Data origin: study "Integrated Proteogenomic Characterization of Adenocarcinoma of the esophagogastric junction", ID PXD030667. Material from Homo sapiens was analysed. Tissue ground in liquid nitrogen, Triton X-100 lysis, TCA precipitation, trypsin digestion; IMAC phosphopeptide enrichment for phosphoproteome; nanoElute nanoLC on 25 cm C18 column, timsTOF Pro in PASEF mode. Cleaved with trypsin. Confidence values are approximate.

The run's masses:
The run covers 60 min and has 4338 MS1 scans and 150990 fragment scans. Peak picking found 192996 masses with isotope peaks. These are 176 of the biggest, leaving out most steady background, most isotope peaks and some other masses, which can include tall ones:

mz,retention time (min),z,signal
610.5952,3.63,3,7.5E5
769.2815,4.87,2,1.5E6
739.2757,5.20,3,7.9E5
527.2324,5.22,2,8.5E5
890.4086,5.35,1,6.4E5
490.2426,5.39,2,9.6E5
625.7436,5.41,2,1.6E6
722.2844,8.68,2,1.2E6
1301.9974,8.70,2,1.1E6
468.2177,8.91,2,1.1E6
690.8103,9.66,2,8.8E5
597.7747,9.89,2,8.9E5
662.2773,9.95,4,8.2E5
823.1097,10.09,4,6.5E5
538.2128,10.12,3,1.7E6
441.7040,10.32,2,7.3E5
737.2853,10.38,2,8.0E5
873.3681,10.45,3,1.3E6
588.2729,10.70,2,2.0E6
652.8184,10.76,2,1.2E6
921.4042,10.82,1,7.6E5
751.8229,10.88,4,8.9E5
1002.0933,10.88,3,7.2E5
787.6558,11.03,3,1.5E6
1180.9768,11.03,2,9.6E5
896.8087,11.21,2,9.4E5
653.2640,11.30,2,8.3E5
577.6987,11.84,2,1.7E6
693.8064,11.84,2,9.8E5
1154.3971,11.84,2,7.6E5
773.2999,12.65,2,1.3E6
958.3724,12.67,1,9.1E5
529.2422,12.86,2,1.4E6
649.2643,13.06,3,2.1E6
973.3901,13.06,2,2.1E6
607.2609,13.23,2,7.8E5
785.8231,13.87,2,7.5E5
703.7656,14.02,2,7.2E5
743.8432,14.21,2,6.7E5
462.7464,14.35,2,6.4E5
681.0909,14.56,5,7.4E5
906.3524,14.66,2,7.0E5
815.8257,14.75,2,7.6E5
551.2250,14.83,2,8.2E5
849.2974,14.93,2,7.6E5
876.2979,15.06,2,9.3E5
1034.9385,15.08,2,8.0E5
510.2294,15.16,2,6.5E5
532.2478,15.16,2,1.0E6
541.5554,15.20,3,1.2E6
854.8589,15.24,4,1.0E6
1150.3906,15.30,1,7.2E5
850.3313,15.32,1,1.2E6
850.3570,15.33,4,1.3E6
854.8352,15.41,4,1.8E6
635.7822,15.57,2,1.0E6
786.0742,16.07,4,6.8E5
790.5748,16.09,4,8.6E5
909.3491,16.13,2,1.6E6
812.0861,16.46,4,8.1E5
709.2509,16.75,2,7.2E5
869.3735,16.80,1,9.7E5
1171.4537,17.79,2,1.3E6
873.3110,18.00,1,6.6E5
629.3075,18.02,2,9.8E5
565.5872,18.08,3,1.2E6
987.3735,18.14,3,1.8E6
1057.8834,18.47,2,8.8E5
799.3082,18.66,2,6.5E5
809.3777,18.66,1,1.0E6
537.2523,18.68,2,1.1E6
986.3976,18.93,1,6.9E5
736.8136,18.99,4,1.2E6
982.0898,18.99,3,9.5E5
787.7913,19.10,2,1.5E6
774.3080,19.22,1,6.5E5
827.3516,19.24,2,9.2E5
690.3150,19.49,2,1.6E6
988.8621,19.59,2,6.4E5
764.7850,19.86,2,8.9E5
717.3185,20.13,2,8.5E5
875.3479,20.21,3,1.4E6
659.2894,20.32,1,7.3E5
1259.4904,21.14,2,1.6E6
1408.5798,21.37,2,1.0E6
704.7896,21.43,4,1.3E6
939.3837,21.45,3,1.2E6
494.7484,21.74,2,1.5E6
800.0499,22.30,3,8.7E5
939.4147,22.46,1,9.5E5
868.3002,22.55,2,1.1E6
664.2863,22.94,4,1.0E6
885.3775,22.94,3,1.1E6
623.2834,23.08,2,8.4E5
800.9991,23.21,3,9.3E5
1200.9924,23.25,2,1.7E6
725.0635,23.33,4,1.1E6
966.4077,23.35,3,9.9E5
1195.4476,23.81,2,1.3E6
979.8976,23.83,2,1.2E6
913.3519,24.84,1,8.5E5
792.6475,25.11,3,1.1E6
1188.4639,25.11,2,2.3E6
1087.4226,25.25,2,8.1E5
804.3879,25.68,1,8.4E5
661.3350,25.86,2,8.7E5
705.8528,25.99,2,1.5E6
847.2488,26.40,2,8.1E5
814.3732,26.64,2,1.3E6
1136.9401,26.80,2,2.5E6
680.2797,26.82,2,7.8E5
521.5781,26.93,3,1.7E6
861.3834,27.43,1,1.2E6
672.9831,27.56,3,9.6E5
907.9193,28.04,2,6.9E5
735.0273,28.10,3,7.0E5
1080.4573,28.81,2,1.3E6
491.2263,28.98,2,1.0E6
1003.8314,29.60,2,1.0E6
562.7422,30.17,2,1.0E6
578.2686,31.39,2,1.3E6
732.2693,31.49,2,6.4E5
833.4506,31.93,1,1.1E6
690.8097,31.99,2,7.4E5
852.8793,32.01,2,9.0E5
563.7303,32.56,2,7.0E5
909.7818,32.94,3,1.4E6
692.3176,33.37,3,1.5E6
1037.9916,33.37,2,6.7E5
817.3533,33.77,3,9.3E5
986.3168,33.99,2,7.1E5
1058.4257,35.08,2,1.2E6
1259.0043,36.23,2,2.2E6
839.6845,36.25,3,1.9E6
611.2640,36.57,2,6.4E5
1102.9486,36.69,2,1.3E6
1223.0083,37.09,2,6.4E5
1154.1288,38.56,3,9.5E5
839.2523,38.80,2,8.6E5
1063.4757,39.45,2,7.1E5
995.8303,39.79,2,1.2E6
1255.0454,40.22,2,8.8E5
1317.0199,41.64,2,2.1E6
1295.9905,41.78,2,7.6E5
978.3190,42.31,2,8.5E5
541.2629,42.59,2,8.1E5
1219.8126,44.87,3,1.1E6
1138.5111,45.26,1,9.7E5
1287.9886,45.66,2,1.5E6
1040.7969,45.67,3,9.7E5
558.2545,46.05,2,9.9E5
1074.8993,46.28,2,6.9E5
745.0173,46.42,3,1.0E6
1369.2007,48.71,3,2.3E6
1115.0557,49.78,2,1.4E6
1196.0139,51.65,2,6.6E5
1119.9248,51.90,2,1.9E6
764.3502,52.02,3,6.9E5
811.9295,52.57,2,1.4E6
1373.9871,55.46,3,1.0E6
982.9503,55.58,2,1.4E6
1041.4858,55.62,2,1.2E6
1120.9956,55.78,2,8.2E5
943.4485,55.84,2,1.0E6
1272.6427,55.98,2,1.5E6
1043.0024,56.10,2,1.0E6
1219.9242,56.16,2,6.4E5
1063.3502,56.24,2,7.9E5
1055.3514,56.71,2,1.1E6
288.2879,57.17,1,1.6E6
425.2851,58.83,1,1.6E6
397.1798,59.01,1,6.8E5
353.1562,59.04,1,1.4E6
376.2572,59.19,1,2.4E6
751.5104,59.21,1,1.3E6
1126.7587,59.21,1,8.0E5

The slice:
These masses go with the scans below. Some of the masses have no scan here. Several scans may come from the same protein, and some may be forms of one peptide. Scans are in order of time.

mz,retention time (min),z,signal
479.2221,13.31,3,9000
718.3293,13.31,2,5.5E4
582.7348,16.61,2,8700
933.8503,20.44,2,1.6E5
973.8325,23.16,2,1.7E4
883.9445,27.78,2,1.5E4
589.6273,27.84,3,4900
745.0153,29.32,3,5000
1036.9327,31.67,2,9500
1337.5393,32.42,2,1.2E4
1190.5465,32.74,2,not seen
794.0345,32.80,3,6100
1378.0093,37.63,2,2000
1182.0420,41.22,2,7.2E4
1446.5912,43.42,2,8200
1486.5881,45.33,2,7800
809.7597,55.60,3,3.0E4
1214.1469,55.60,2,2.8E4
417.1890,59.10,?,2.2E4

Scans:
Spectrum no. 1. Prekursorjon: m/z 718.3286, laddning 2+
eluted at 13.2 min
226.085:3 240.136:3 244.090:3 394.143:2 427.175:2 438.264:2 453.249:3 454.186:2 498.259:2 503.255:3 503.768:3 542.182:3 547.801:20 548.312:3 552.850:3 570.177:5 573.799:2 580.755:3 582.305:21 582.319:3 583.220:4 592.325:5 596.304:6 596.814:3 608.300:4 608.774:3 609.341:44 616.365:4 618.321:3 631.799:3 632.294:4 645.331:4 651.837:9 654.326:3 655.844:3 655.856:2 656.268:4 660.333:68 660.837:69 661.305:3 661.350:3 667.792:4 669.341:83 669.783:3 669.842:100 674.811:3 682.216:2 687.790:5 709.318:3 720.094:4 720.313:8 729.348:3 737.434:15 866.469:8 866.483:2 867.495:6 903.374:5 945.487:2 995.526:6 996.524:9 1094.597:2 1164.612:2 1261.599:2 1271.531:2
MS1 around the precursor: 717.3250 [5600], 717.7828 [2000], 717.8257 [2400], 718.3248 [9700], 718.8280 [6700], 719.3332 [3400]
Fragment assignments: 609.341: y5, 737.434: y6, 866.483: y7, 995.526: y8, 498.259: y8^2, 1094.597: y9, 547.801: y9^2, 1261.599: y10, 674.811: y11^2, 570.177: b5, 592.325: y5-NH3, 582.319: y10-H3PO4^2, 244.090: b3-H3PO4, 729.348: b7-H3PO4, 542.182: a5, 669.341: p-H3PO4^2, 709.318: p-H2O^2, 669.842: p-H3PO4^2 isotope
ID: SSS(+79.97)VEEKPLSHR, 0.98
Source protein: Serine/threonine-protein phosphatase 2A regulatory subunit B'' subunit alpha (PPP2R3A, Q06190)

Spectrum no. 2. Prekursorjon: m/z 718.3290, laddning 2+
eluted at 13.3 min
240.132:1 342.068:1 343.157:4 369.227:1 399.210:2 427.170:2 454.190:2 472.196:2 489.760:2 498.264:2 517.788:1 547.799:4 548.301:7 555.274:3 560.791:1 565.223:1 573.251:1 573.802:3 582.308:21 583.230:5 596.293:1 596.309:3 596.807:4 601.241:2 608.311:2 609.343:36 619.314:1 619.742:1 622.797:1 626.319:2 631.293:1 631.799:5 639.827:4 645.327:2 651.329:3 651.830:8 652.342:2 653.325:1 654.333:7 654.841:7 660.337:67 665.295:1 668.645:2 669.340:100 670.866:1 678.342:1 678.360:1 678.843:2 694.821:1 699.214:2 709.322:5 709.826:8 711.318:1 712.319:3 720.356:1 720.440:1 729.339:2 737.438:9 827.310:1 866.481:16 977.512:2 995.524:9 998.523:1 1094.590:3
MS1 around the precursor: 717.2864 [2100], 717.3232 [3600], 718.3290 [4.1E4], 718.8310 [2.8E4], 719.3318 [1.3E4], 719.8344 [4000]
The same precursor as scan 1 and at about the same time. Shared peaks include that scan's y5, y6, y7, y8, y8^2, y9 and y9^2.
Fragment assignments: 399.210: y3, 609.343: y5, 737.438: y6, 369.227: y6^2, 866.481: y7, 995.524: y8, 498.264: y8^2, 1094.590: y9, 547.799: y9^2, 631.293: y10^2, 342.068: b3, 699.214: b6, 827.310: b7, 977.512: y8-H2O, 582.308: y10-H3PO4^2, 343.157: b4-H3PO4, 472.196: b5-H3PO4, 601.241: b6-H3PO4, 729.339: b7-H3PO4, 669.340: p-H3PO4^2, 709.322: p-H2O^2, 709.826: p-H2O^2 isotope
ID: SSS(+79.97)VEEKPLSHR, 0.95
Source protein: Serine/threonine-protein phosphatase 2A regulatory subunit B'' subunit alpha (PPP2R3A, Q06190)

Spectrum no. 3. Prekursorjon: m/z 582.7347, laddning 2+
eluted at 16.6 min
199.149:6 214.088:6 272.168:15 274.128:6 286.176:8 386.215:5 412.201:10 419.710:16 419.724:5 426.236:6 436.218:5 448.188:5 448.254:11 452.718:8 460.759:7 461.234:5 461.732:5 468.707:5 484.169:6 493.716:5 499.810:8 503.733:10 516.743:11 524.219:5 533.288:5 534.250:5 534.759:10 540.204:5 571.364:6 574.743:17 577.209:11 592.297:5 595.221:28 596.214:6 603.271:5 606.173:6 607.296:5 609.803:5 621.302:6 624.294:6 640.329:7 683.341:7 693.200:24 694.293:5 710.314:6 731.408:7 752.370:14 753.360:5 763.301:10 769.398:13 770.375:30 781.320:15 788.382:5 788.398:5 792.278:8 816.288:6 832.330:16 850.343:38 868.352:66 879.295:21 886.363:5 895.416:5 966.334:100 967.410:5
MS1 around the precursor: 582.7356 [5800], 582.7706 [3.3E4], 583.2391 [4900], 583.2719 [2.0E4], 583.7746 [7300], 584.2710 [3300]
Fragment assignments: 272.168: y2, 606.173: y4, 693.200: y5, 792.278: y6, 879.295: y7, 966.334: y8, 286.176: b3, 595.221: y5-H3PO4, 694.293: y6-H3PO4, 781.320: y7-H3PO4, 868.352: y8-H3PO4, 967.410: y9-H3PO4
ID: VVSSVSS(+79.97)S(+79.97)PR, 0.65 or VVSSVS(+79.97)SS(+79.97)PR, 0.30
Source protein: Lysine-specific demethylase 5A (KDM5A, P29375)

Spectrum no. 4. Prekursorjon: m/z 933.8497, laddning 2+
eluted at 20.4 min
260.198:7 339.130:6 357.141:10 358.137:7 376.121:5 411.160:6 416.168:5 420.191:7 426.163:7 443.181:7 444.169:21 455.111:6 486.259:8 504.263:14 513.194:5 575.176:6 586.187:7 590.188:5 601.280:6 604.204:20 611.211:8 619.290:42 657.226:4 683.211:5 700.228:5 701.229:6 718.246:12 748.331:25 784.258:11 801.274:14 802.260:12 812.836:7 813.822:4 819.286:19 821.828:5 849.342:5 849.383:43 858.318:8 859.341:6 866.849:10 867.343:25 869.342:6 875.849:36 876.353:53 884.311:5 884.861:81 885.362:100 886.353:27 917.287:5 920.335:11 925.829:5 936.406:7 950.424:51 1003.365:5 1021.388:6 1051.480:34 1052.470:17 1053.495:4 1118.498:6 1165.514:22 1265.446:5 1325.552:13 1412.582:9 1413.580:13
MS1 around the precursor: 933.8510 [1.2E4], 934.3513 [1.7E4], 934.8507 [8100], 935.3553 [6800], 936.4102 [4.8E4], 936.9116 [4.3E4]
Fragment assignments: 260.198: y2, 504.263: y4, 619.290: y5, 748.331: y6, 849.383: y7, 950.424: y8, 1051.480: y9, 1165.514: y10, 1325.552: y11, 1412.582: y12, 455.111: b4, 917.287: b8, 486.259: y4-H2O, 601.280: y5-H2O, 812.836: y14-H3PO4^2, 357.141: b4-H3PO4, 444.169: b5-H3PO4, 604.204: b6-H3PO4, 718.246: b7-H3PO4, 819.286: b8-H3PO4, 920.335: b9-H3PO4, 1021.388: b10-H3PO4, 1265.446: b12-H3PO4, 884.861: p-H3PO4^2, 885.362: p-H3PO4^2 isotope, 1413.580: y12 isotope
ID: GST(+79.97)ESC(+57.02)NTTTEDEDLK, 0.45 or GS(+79.97)TESC(+57.02)NTTTEDEDLK, 0.40 or GSTES(+79.97)C(+57.02)NTTTEDEDLK, 0.10
Source protein: Isoform 3 of Calcium/calmodulin-dependent protein kinase type II subunit gamma (CAMK2G, Q13555-3) (or a close relative)

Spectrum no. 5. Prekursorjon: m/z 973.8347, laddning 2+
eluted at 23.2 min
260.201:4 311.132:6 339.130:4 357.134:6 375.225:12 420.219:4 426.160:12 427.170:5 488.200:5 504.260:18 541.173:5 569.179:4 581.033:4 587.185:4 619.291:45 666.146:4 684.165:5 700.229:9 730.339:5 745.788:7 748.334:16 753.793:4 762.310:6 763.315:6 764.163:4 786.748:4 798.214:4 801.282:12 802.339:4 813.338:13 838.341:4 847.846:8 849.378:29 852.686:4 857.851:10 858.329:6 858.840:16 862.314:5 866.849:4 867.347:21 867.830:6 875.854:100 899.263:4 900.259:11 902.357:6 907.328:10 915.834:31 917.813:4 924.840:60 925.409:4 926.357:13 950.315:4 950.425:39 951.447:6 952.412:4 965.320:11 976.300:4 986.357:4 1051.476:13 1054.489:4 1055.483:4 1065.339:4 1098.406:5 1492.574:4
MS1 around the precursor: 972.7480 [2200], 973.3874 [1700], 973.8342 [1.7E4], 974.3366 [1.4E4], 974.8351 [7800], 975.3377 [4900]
Fragment assignments: 260.201: y2, 375.225: y3, 504.260: y4, 619.291: y5, 748.334: y6, 849.378: y7, 950.425: y8, 1051.476: y9, 1492.574: y12, 730.339: y6-H2O, 762.310: y13-H3PO4^2, 357.134: b4-H3PO4, 684.165: b6-H3PO4, 798.214: b7-H3PO4, 899.263: b8-H3PO4, 924.840: p-H3PO4^2, 965.320: p-NH3^2
ID: GS(+79.97)TES(+79.97)C(+57.02)NTTTEDEDLK, 0.55 or GST(+79.97)ES(+79.97)C(+57.02)NTTTEDEDLK, 0.45
Source protein: Isoform 3 of Calcium/calmodulin-dependent protein kinase type II subunit gamma (CAMK2G, Q13555-3) (or a close relative)

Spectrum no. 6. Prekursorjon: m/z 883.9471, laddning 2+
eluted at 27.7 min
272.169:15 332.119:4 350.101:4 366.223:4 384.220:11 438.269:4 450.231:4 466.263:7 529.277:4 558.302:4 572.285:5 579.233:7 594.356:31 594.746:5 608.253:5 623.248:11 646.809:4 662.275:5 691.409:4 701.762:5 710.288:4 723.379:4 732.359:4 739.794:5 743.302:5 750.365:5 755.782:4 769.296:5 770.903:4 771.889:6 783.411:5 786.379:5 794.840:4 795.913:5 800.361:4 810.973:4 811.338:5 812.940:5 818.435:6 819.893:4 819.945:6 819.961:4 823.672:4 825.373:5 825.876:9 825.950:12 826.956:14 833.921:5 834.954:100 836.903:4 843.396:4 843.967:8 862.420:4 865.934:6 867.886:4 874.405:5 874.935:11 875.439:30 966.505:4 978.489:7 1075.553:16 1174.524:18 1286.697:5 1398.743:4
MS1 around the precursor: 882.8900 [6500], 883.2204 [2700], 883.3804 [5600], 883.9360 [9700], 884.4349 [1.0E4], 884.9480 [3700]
Fragment assignments: 272.169: y2, 623.248: y5, 710.288: y6, 811.338: y7, 819.893: y16^2, 384.220: b4, 594.356: b6, 691.409: b7, 978.489: y10-H3PO4, 1075.553: y11-H3PO4, 770.903: y16-H3PO4^2, 834.954: p-H3PO4^2, 874.935: p-H2O^2, 875.439: p-NH3^2, 466.263: internal-PGTPL
ID: KPGTPLPPPATSPSS(+79.97)PR, 0.90 or KPGTPLPPPATSPS(+79.97)SPR, 0.05
Source protein: Serine/threonine-protein phosphatase 2A regulatory subunit B'' subunit alpha (PPP2R3A, Q06190)

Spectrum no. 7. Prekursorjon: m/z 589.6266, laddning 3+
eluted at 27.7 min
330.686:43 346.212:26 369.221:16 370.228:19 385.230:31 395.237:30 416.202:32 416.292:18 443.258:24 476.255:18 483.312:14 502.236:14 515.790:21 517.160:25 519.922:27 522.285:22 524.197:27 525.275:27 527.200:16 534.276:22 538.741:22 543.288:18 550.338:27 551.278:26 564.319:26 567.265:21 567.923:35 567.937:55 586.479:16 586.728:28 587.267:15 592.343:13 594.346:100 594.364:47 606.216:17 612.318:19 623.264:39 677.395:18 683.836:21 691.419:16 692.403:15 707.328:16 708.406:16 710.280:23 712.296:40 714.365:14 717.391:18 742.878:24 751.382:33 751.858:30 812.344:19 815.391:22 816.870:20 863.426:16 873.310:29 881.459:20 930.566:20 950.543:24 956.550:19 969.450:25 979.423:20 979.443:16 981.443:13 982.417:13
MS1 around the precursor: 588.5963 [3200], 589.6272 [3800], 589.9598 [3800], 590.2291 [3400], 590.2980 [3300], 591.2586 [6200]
Fragment assignments: 543.288: y5, 710.280: y6, 979.423: y9, 538.741: y10^2, 587.267: y11^2, 594.364: b6, 691.419: b7, 346.212: b7^2, 443.258: b9^2, 956.550: b10, 525.275: y5-H2O, 612.318: y6-H3PO4, 881.459: y9-H3PO4, 683.836: y13-NH3^2
ID: KPGTPLPPPATS(+79.97)PSSPR, 0.30 or KPGTPLPPPATSPSS(+79.97)PR, 0.20 or KPGTPLPPPATSPS(+79.97)SPR, 0.15
Source protein: Serine/threonine-protein phosphatase 2A regulatory subunit B'' subunit alpha (PPP2R3A, Q06190), if the peptide is right

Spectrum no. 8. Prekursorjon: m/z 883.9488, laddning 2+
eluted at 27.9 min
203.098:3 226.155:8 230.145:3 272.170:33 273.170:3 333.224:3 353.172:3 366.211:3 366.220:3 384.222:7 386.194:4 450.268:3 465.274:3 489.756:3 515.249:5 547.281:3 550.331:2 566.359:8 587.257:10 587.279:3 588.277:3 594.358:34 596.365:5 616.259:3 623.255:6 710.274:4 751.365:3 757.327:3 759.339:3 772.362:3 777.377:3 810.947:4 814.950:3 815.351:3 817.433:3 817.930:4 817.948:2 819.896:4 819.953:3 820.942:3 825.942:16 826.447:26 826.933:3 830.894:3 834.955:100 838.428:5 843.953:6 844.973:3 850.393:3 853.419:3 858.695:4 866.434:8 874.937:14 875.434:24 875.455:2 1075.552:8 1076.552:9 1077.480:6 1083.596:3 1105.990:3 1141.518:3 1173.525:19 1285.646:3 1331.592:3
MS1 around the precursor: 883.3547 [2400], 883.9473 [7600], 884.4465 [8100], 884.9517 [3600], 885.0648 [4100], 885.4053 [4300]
Same precursor as scan 6 and at about the same time. The peaks in common include that scan's b4, b6, y2, y5 and y16^2.
Fragment assignments: 272.170: y2, 623.255: y5, 1173.525: y11, 819.896: y16^2, 226.155: b2, 384.222: b4, 594.358: b6, 489.756: y10-H3PO4^2, 1075.552: y11-H3PO4, 366.211: b4-H2O, 834.955: p-H3PO4^2, 874.937: p-H2O^2, 875.434: p-NH3^2, 1076.552: y11-H3PO4 isotope
ID: KPGTPLPPPATSPSS(+79.97)PR, 0.90 or KPGTPLPPPATSPS(+79.97)SPR, 0.05
Source protein: Serine/threonine-protein phosphatase 2A regulatory subunit B'' subunit alpha (PPP2R3A, Q06190)

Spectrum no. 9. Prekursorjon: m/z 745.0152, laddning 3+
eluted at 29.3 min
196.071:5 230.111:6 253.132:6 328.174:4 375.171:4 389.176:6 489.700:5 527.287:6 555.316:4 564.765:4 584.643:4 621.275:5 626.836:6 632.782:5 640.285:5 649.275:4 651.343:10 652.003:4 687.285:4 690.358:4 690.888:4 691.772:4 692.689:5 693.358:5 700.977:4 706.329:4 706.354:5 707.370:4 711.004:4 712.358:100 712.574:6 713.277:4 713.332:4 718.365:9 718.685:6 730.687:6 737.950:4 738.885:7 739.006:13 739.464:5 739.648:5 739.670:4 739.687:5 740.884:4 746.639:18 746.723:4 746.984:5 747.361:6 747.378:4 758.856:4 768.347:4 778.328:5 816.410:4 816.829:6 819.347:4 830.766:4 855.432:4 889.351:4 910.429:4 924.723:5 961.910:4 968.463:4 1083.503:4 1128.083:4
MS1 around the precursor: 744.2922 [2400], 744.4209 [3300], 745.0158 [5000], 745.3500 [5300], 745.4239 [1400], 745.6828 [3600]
Fragment assignments: 718.365: y7, 855.432: y8, 527.287: y10^2, 740.884: y14^2, 489.700: b9^2, 640.285: b12^2, 712.358: p-H3PO4^3, 739.006: p-H2O^3
ID: S(+79.97)DGGVKEPQTTVVHNATDGIK, 0.85
Source protein: Isoform 3 of Calcium/calmodulin-dependent protein kinase type II subunit gamma (CAMK2G, Q13555-3)

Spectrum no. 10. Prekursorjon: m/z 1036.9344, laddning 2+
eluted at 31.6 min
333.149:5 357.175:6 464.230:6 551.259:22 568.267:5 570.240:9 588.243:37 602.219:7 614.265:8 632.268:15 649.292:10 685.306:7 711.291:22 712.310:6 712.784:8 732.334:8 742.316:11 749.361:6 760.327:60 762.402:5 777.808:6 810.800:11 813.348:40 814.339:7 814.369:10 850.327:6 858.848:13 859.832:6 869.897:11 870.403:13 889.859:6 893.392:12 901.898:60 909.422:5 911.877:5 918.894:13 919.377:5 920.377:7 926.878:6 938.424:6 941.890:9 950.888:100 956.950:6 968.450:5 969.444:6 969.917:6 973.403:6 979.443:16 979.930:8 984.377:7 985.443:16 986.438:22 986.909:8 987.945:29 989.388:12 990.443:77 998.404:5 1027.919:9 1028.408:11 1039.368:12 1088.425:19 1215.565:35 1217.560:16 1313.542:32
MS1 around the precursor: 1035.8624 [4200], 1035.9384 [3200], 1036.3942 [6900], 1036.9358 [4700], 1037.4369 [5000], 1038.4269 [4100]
Fragment assignments: 464.230: y4, 551.259: y5, 711.291: y6, 1088.425: y9, 1313.542: y11, 858.848: y15^2, 950.888: y17^2, 357.175: b4, 632.268: b7, 760.327: b8, 985.443: b10, 893.392: y8-H3PO4, 990.443: y9-H3PO4, 1215.565: y11-H3PO4, 712.784: y12-NH3^2, 814.339: y14-H2O^2, 850.327: y15-NH3^2, 901.898: y17-H3PO4^2, 918.894: y17-CH4SO^2, 941.890: y17-H2O^2, 614.265: b7-H2O, 742.316: b8-H2O, 732.334: a8, 987.945: p-H3PO4^2, 1027.919: p-H2O^2, 1028.408: p-NH3^2, 588.243: internal-PSAGM(+15.99)Q
ID: TAPSAGM(+15.99)QPQPS(+79.97)LC(+57.02)SSAMR, 0.99
Source protein: Isoform 3 of Calcium/calmodulin-dependent protein kinase type II subunit gamma (CAMK2G, Q13555-3) (or a close relative)

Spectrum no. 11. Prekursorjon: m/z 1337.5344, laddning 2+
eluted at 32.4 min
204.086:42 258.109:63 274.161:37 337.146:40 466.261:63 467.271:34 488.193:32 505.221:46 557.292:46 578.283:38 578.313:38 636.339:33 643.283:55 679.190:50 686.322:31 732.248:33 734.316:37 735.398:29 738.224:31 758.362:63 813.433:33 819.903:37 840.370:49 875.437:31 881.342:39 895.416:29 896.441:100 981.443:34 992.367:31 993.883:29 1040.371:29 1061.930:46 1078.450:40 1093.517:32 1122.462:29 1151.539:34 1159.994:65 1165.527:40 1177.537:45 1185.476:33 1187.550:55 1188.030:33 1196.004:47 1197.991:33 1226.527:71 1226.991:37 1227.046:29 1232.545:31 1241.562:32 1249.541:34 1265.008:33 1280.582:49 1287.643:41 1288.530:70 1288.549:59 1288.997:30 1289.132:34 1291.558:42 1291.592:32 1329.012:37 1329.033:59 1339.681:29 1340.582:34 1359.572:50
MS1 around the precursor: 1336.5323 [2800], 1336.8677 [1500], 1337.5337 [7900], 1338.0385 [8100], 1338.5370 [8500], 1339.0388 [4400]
Fragment assignments: 466.261: y4, 758.362: y6, 895.416: y7, 1159.994: y22^2, 1040.371: b20^2, 578.283: y5-NH3, 258.109: b3-H3PO4, 738.224: b7-H2O, 1288.549: p-H3PO4^2, 1329.012: p-NH3^2
ID: S(+79.97)TSPTSDSISSSSSSADDHYEFATK, 0.40 or STS(+79.97)PTSDSISSSSSSADDHYEFATK, 0.15
Source protein: Forkhead box protein N3 (FOXN3, O00409), if the peptide is right

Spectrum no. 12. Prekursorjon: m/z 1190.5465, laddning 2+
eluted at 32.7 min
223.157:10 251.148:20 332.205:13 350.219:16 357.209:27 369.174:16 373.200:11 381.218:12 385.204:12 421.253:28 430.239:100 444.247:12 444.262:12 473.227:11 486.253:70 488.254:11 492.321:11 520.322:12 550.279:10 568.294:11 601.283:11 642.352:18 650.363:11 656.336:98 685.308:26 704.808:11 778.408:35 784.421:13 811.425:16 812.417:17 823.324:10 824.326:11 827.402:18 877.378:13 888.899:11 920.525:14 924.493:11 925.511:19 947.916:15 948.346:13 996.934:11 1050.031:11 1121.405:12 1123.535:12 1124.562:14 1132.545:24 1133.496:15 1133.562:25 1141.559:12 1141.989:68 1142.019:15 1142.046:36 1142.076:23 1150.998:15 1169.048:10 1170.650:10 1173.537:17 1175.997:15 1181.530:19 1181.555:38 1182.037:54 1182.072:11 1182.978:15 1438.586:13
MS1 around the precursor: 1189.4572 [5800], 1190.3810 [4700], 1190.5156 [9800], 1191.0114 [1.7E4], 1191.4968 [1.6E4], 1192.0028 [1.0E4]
Fragment assignments: 430.239: y4, 656.336: y6, 823.324: y7, 947.916: y17^2, 357.209: b3, 486.253: b4, 811.425: b7, 924.493: b8, 1438.586: y13-H2O, 1141.559: p-H3PO4^2, 1181.555: p-H2O^2, 1182.037: p-NH3^2, 824.326: y7 isotope
ID: EKVEPEVLSTDTQTS(+79.97)PEPGTR, 0.70 or EKVEPEVLS(+79.97)TDTQTSPEPGTR, 0.05 or EKVEPEVLST(+79.97)DTQTSPEPGTR, 0.05
Source protein: Lysine-specific demethylase 5A (KDM5A, P29375)

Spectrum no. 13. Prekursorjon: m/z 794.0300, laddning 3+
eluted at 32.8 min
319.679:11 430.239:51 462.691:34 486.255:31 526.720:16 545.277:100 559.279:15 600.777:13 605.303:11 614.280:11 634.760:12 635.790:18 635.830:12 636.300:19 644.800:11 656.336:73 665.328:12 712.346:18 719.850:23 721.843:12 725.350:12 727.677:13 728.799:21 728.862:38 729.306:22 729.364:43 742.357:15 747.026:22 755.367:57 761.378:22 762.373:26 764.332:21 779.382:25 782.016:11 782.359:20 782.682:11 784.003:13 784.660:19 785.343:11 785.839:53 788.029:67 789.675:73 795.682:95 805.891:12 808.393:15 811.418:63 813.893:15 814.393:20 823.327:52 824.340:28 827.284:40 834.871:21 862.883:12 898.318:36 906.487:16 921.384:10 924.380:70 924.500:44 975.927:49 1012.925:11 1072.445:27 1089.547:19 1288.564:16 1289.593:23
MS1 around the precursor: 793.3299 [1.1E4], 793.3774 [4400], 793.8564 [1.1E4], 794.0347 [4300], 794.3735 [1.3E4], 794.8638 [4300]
Fragment assignments: 430.239: y4, 559.279: y5, 656.336: y6, 823.327: y7, 924.380: y8, 462.691: y8^2, 526.720: y9^2, 634.760: y11^2, 728.799: y13^2, 785.343: y14^2, 834.871: y15^2, 486.255: b4, 712.346: b6, 811.418: b7, 924.500: b8, 728.862: b13^2, 779.382: b14^2, 862.883: b15^2, 975.927: b17^2, 725.350: y7-H3PO4, 636.300: y12-H3PO4^2, 906.487: b8-H2O, 605.303: b11-H2O^2, 719.850: b13-H2O^2, 813.893: b15-H3PO4^2, 761.378: p-H3PO4^3, 788.029: p-H2O^3, 729.306: y13^2 isotope, 729.364: b13^2 isotope, 814.393: b15-H3PO4^2 isotope
ID: EKVEPEVLSTDTQTS(+79.97)PEPGTR, 0.99
Source protein: Lysine-specific demethylase 5A (KDM5A, P29375)

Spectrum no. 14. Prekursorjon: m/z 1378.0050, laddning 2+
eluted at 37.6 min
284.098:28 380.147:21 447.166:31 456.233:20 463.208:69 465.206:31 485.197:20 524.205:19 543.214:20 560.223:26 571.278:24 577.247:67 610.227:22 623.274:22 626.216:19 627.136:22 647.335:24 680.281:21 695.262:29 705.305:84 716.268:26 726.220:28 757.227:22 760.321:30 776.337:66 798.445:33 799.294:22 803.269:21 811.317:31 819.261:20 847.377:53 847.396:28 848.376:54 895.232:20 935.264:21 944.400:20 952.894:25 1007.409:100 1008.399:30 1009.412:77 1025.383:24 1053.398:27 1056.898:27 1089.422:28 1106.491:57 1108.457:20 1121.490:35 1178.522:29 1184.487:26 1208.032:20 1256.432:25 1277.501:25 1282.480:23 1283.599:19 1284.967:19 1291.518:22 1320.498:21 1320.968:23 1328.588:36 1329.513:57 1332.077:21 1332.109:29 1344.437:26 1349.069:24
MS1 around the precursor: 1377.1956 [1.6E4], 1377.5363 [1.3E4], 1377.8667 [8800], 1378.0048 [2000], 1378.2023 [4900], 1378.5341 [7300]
Fragment assignments: 463.208: y3, 577.247: y4, 705.305: y5, 776.337: y6, 847.377: y7, 1007.409: y8, 1106.491: y9, 560.223: y4-NH3, 1053.398: y19-H3PO4^2, 447.166: b3-H2O, 848.376: y7 isotope
ID: YDWSGAEES(+79.97)DDENAVC(+57.02)AAQNC(+57.02)QR, 0.65 or YDWS(+79.97)GAEESDDENAVC(+57.02)AAQNC(+57.02)QR, 0.20
Source protein: Lysine-specific demethylase 5A (KDM5A, P29375)

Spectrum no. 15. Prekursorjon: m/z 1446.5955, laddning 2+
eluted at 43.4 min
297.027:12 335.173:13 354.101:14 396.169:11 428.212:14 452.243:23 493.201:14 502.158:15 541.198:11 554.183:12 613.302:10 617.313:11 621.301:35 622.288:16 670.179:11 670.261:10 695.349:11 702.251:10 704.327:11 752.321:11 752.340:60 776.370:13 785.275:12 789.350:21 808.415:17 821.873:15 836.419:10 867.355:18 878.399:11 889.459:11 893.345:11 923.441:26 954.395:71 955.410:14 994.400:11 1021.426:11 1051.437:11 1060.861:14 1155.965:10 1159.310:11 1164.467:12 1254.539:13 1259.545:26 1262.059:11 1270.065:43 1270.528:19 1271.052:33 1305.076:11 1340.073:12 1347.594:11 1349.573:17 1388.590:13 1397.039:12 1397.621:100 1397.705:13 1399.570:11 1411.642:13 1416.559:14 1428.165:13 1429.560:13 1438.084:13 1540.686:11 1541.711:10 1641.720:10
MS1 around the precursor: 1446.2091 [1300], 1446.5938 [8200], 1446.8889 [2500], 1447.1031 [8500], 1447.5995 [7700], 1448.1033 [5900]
Fragment assignments: 621.301: y5, 752.340: y6, 867.355: y7, 954.395: y8, 1259.545: y11, 1540.686: y14, 1641.720: y15, 1270.065: y23^2, 354.101: b3, 1021.426: b9, 1305.076: y24-NH3^2, 452.243: b5-H3PO4, 695.349: b7-H3PO4, 808.415: b8-H3PO4, 923.441: b9-H3PO4, 1254.539: b12-H3PO4, 1397.621: p-H3PO4^2, 1438.084: p-NH3^2
ID: S(+79.97)VSPVQDLDDDTPPSPAHSDMPYDAR, 0.55 or SVS(+79.97)PVQDLDDDTPPSPAHSDMPYDAR, 0.30
Source protein: Forkhead box protein N3 (FOXN3, O00409)

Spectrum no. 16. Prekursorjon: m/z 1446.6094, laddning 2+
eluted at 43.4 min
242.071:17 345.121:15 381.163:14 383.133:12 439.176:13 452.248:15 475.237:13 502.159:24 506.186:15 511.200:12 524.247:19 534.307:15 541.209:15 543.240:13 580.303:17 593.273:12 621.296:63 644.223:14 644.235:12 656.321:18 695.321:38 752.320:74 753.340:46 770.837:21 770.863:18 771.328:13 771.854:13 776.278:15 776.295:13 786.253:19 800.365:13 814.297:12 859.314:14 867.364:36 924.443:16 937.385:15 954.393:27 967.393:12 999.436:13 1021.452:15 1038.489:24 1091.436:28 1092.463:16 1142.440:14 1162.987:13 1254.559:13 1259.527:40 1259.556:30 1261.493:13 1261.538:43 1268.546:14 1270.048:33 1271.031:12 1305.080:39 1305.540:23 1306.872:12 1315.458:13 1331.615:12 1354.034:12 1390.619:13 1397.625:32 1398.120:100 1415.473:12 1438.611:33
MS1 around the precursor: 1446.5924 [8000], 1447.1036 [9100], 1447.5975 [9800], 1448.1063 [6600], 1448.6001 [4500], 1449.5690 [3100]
Fragment assignments: 524.247: y4, 621.296: y5, 752.320: y6, 867.364: y7, 954.393: y8, 1091.436: y9, 1259.556: y11, 770.837: y14^2, 1270.048: y23^2, 937.385: y8-NH3, 1162.987: y21-H2O^2, 1261.538: y23-NH3^2, 1305.080: y24-NH3^2, 452.248: b5-H3PO4, 580.303: b6-H3PO4, 695.321: b7-H3PO4, 776.278: b7-NH3, 1038.489: b10-H3PO4, 1254.559: b12-H3PO4, 1397.625: p-H3PO4^2, 1398.120: p-H3PO4^2 isotope
ID: S(+79.97)VSPVQDLDDDTPPSPAHSDMPYDAR, 0.65 or SVS(+79.97)PVQDLDDDTPPSPAHSDMPYDAR, 0.25
Source protein: Forkhead box protein N3 (FOXN3, O00409)

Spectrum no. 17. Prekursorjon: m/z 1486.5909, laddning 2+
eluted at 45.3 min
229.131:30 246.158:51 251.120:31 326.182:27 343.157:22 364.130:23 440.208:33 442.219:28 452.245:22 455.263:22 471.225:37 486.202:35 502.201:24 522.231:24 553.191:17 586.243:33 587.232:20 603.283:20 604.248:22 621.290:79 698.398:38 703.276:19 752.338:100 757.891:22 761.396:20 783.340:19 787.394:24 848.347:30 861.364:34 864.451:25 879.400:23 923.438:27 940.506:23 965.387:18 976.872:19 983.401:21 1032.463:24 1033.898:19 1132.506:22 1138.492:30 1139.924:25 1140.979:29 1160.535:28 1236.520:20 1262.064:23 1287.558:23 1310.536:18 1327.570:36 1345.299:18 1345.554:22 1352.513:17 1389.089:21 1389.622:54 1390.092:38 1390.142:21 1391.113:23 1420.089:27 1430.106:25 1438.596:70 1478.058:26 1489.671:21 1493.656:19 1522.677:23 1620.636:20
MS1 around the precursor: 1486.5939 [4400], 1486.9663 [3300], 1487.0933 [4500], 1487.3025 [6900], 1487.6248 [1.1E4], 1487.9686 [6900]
Fragment assignments: 246.158: y2, 621.290: y5, 752.338: y6, 1620.636: y14, 861.364: y15^2, 1033.898: y18^2, 1352.513: b12, 229.131: y2-NH3, 603.283: y5-H2O, 1522.677: y14-H3PO4, 452.245: b5-H3PO4, 923.438: b9-H3PO4, 1478.058: p-NH3^2, 343.157: internal-VQD
ID: S(+79.97)VSPVQDLDDDTPPSPAHS(+79.97)DMPYDAR, 0.55 or S(+79.97)VSPVQDLDDDTPPS(+79.97)PAHSDMPYDAR, 0.20 or SVS(+79.97)PVQDLDDDTPPSPAHS(+79.97)DMPYDAR, 0.10
Source protein: Forkhead box protein N3 (FOXN3, O00409)

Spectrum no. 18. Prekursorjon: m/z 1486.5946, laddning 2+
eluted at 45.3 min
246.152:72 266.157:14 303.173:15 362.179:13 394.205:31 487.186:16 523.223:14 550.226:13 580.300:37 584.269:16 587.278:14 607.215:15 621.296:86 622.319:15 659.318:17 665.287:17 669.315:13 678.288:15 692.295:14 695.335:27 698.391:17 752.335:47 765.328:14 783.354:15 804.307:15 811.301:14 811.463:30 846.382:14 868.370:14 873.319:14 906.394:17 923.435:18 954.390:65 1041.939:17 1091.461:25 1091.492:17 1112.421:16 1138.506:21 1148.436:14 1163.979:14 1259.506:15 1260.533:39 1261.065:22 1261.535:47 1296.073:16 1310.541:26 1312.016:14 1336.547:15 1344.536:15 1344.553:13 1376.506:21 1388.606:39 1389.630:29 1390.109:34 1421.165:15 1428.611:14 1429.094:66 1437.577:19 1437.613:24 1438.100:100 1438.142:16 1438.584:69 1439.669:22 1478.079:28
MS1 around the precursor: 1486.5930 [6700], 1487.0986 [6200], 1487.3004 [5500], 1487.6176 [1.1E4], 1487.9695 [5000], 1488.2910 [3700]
Fragment assignments: 246.152: y2, 621.296: y5, 752.335: y6, 954.390: y8, 1091.461: y9, 1261.535: y22^2, 550.226: b5, 678.288: b6, 906.394: b8, 1261.065: y23-H3PO4^2, 1344.553: y24-H2O^2, 580.300: b6-H3PO4, 695.335: b7-H3PO4, 923.435: b9-H3PO4, 1437.613: p-H3PO4^2, 1478.079: p-NH3^2
ID: S(+79.97)VSPVQDLDDDTPPS(+79.97)PAHSDMPYDAR, 0.40 or SVS(+79.97)PVQDLDDDTPPS(+79.97)PAHSDMPYDAR, 0.20 or S(+79.97)VSPVQDLDDDT(+79.97)PPSPAHSDMPYDAR, 0.15 or SVS(+79.97)PVQDLDDDT(+79.97)PPSPAHSDMPYDAR, 0.10
Source protein: Forkhead box protein N3 (FOXN3, O00409)

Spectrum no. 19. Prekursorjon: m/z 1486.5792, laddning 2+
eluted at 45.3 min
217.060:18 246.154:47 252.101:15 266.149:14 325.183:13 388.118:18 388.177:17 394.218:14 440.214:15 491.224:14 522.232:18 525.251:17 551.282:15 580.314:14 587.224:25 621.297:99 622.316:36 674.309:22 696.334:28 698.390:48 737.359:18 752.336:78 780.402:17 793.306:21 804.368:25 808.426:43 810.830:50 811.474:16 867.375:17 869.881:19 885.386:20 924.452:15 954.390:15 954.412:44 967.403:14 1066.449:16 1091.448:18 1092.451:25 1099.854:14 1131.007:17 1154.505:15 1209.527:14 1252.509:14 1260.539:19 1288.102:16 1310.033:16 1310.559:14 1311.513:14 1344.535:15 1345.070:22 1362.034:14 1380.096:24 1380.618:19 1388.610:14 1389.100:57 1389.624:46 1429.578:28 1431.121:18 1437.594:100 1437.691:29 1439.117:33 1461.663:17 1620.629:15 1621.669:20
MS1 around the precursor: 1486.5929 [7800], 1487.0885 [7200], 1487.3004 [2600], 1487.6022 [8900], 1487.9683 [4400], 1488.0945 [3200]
Fragment assignments: 246.154: y2, 621.297: y5, 752.336: y6, 867.375: y7, 954.390: y8, 1091.448: y9, 1620.629: y14, 810.830: y14^2, 1310.033: y23^2, 793.306: b7, 869.881: y16-H3PO4^2, 1252.509: y22-H2O^2, 1344.535: y24-H2O^2, 580.314: b6-H3PO4, 808.426: b8-H3PO4, 1437.594: p-H3PO4^2, 325.183: internal-PVQ, 440.214: internal-PVQD, 1092.451: y9 isotope
ID: S(+79.97)VSPVQDLDDDTPPS(+79.97)PAHSDMPYDAR, 0.45 or SVS(+79.97)PVQDLDDDTPPS(+79.97)PAHSDMPYDAR, 0.40
Source protein: Forkhead box protein N3 (FOXN3, O00409)

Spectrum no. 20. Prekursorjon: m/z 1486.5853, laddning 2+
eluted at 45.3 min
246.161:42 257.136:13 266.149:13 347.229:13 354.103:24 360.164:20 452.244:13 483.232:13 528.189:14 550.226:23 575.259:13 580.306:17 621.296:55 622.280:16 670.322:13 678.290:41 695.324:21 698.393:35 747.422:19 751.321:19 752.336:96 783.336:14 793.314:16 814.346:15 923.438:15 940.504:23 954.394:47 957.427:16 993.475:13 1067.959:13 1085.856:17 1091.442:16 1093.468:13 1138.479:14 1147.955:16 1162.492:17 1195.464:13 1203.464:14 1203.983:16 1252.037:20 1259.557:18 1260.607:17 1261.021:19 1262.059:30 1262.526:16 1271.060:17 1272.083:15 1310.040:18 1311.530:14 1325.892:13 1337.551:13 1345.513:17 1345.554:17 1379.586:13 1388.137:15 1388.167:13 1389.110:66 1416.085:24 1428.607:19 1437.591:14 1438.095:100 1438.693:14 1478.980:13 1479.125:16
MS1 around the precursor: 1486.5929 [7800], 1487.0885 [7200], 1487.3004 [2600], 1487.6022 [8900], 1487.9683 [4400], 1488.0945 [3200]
Fragment assignments: 621.296: y5, 752.336: y6, 954.394: y8, 1091.442: y9, 1162.492: y10, 1259.557: y11, 1147.955: y20^2, 1310.040: y23^2, 354.103: b3, 550.226: b5, 678.290: b6, 793.314: b7, 1203.464: y21-NH3^2, 452.244: b5-H3PO4, 580.306: b6-H3PO4, 695.324: b7-H3PO4, 923.438: b9-H3PO4, 1437.591: p-H3PO4^2
ID: SVS(+79.97)PVQDLDDDTPPS(+79.97)PAHSDMPYDAR, 0.35 or S(+79.97)VSPVQDLDDDTPPS(+79.97)PAHSDMPYDAR, 0.35 or SVS(+79.97)PVQDLDDDT(+79.97)PPSPAHSDMPYDAR, 0.10 or S(+79.97)VSPVQDLDDDT(+79.97)PPSPAHSDMPYDAR, 0.10
Source protein: Forkhead box protein N3 (FOXN3, O00409)

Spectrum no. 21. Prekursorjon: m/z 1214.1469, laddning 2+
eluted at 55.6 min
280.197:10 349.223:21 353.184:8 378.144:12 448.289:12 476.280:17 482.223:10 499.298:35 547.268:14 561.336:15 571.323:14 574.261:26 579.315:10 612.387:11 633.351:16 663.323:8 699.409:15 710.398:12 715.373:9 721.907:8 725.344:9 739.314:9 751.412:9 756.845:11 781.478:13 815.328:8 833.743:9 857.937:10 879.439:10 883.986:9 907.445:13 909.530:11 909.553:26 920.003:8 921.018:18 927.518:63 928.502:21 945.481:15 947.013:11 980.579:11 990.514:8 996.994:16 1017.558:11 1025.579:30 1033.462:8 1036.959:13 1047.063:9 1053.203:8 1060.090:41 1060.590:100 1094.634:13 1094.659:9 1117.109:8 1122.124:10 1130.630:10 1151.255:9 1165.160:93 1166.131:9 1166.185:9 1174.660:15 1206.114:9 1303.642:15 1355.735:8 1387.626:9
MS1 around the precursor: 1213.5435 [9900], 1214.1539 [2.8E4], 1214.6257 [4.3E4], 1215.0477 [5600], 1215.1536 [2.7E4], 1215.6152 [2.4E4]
Fragment assignments: 499.298: y4, 612.387: y5, 699.409: y6, 909.553: y8, 980.579: y9, 1094.634: y10, 927.518: y17^2, 1025.579: y19^2, 378.144: b3, 574.261: b5, 907.445: b8, 1060.090: y20-H3PO4^2, 476.280: b5-H3PO4, 710.398: b7-H3PO4, 1165.160: p-H3PO4^2, 1060.590: y20-H3PO4^2 isotope
ID: PLS(+79.97)PVPHVNNVVNAPLSINIPR, 0.99
Source protein: Serine/threonine-protein phosphatase 2A regulatory subunit B'' subunit alpha (PPP2R3A, Q06190)

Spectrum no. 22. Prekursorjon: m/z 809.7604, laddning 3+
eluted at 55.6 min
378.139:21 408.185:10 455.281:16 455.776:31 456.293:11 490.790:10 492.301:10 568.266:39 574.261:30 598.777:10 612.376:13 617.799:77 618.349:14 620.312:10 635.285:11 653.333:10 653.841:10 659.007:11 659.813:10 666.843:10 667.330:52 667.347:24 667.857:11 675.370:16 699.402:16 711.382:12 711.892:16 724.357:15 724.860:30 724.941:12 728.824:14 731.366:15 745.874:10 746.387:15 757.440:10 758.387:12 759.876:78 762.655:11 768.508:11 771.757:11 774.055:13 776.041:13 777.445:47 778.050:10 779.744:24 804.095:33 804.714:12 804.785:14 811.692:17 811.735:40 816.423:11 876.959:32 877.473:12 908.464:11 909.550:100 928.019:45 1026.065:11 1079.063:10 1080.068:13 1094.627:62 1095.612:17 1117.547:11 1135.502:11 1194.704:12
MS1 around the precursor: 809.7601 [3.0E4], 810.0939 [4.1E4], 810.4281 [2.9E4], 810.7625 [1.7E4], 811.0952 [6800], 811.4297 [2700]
The same neutral mass as scan 21, at another charge and at about the same time. Shared peaks include that scan's b3, b5, y5, y6, y8 and y10.
Fragment assignments: 612.376: y5, 699.402: y6, 909.550: y8, 455.281: y8^2, 490.790: y9^2, 1094.627: y10, 378.139: b3, 574.261: b5, 568.266: b10^2, 617.799: b11^2, 667.330: b12^2, 724.357: b13^2, 759.876: b14^2, 908.464: b17^2, 618.349: b12-H3PO4^2, 675.370: b13-H3PO4^2, 804.095: p-NH3^3
ID: PLS(+79.97)PVPHVNNVVNAPLSINIPR, 0.90
Source protein: Serine/threonine-protein phosphatase 2A regulatory subunit B'' subunit alpha (PPP2R3A, Q06190)

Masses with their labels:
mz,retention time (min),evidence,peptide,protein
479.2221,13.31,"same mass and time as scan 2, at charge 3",SSS(+79.97)VEEKPLSHR,PPP2R3A
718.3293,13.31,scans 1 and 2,SSS(+79.97)VEEKPLSHR,PPP2R3A
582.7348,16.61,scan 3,VVSSVSS(+79.97)S(+79.97)PR (site uncertain),KDM5A
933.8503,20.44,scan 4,GST(+79.97)ESC(+57.02)NTTTEDEDLK (site uncertain),CAMK2G (or a close relative)
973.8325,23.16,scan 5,GS(+79.97)TES(+79.97)C(+57.02)NTTTEDEDLK (site uncertain),CAMK2G (or a close relative)
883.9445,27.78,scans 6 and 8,KPGTPLPPPATSPSS(+79.97)PR (site uncertain),PPP2R3A
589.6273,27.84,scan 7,KPGTPLPPPATS(+79.97)PSSPR (only a guess),"PPP2R3A, if the peptide is right"
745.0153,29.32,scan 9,S(+79.97)DGGVKEPQTTVVHNATDGIK,CAMK2G
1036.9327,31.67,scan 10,TAPSAGM(+15.99)QPQPS(+79.97)LC(+57.02)SSAMR,CAMK2G (or a close relative)
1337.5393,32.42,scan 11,S(+79.97)TSPTSDSISSSSSSADDHYEFATK (only a guess),"FOXN3, if the peptide is right"
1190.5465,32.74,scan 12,EKVEPEVLSTDTQTS(+79.97)PEPGTR (site uncertain),KDM5A
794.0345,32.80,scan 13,EKVEPEVLSTDTQTS(+79.97)PEPGTR,KDM5A
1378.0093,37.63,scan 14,YDWSGAEES(+79.97)DDENAVC(+57.02)AAQNC(+57.02)QR (site uncertain),KDM5A
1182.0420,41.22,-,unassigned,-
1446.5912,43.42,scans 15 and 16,S(+79.97)VSPVQDLDDDTPPSPAHSDMPYDAR (site uncertain),FOXN3
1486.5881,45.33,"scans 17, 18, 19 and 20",S(+79.97)VSPVQDLDDDTPPSPAHS(+79.97)DMPYDAR (site uncertain),FOXN3
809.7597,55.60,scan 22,PLS(+79.97)PVPHVNNVVNAPLSINIPR,PPP2R3A
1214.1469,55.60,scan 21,PLS(+79.97)PVPHVNNVVNAPLSINIPR,PPP2R3A
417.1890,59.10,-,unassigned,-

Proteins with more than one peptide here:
- Scans 1, 2, 6, 8, 21 and 22: 3 peptides of Serine/threonine-protein phosphatase 2A regulatory subunit B'' subunit alpha (PPP2R3A, Q06190). These scans cover residues 179-190 and 673-711 of its 1150 residues. Scan 7 may belong here too.
- Scans 3, 12, 13 and 14: 3 peptides of Lysine-specific demethylase 5A (KDM5A, P29375). These scans cover residues 190-210, 1324-1333 and 1595-1617 of its 1690 residues.
- Scans 4, 5, 9 and 10: 3 peptides of Isoform 3 of Calcium/calmodulin-dependent protein kinase type II subunit gamma (CAMK2G, Q13555-3). These scans cover residues 325-361 and 374-392 of its 524 residues. 2 of the peptides could also come from a close relative.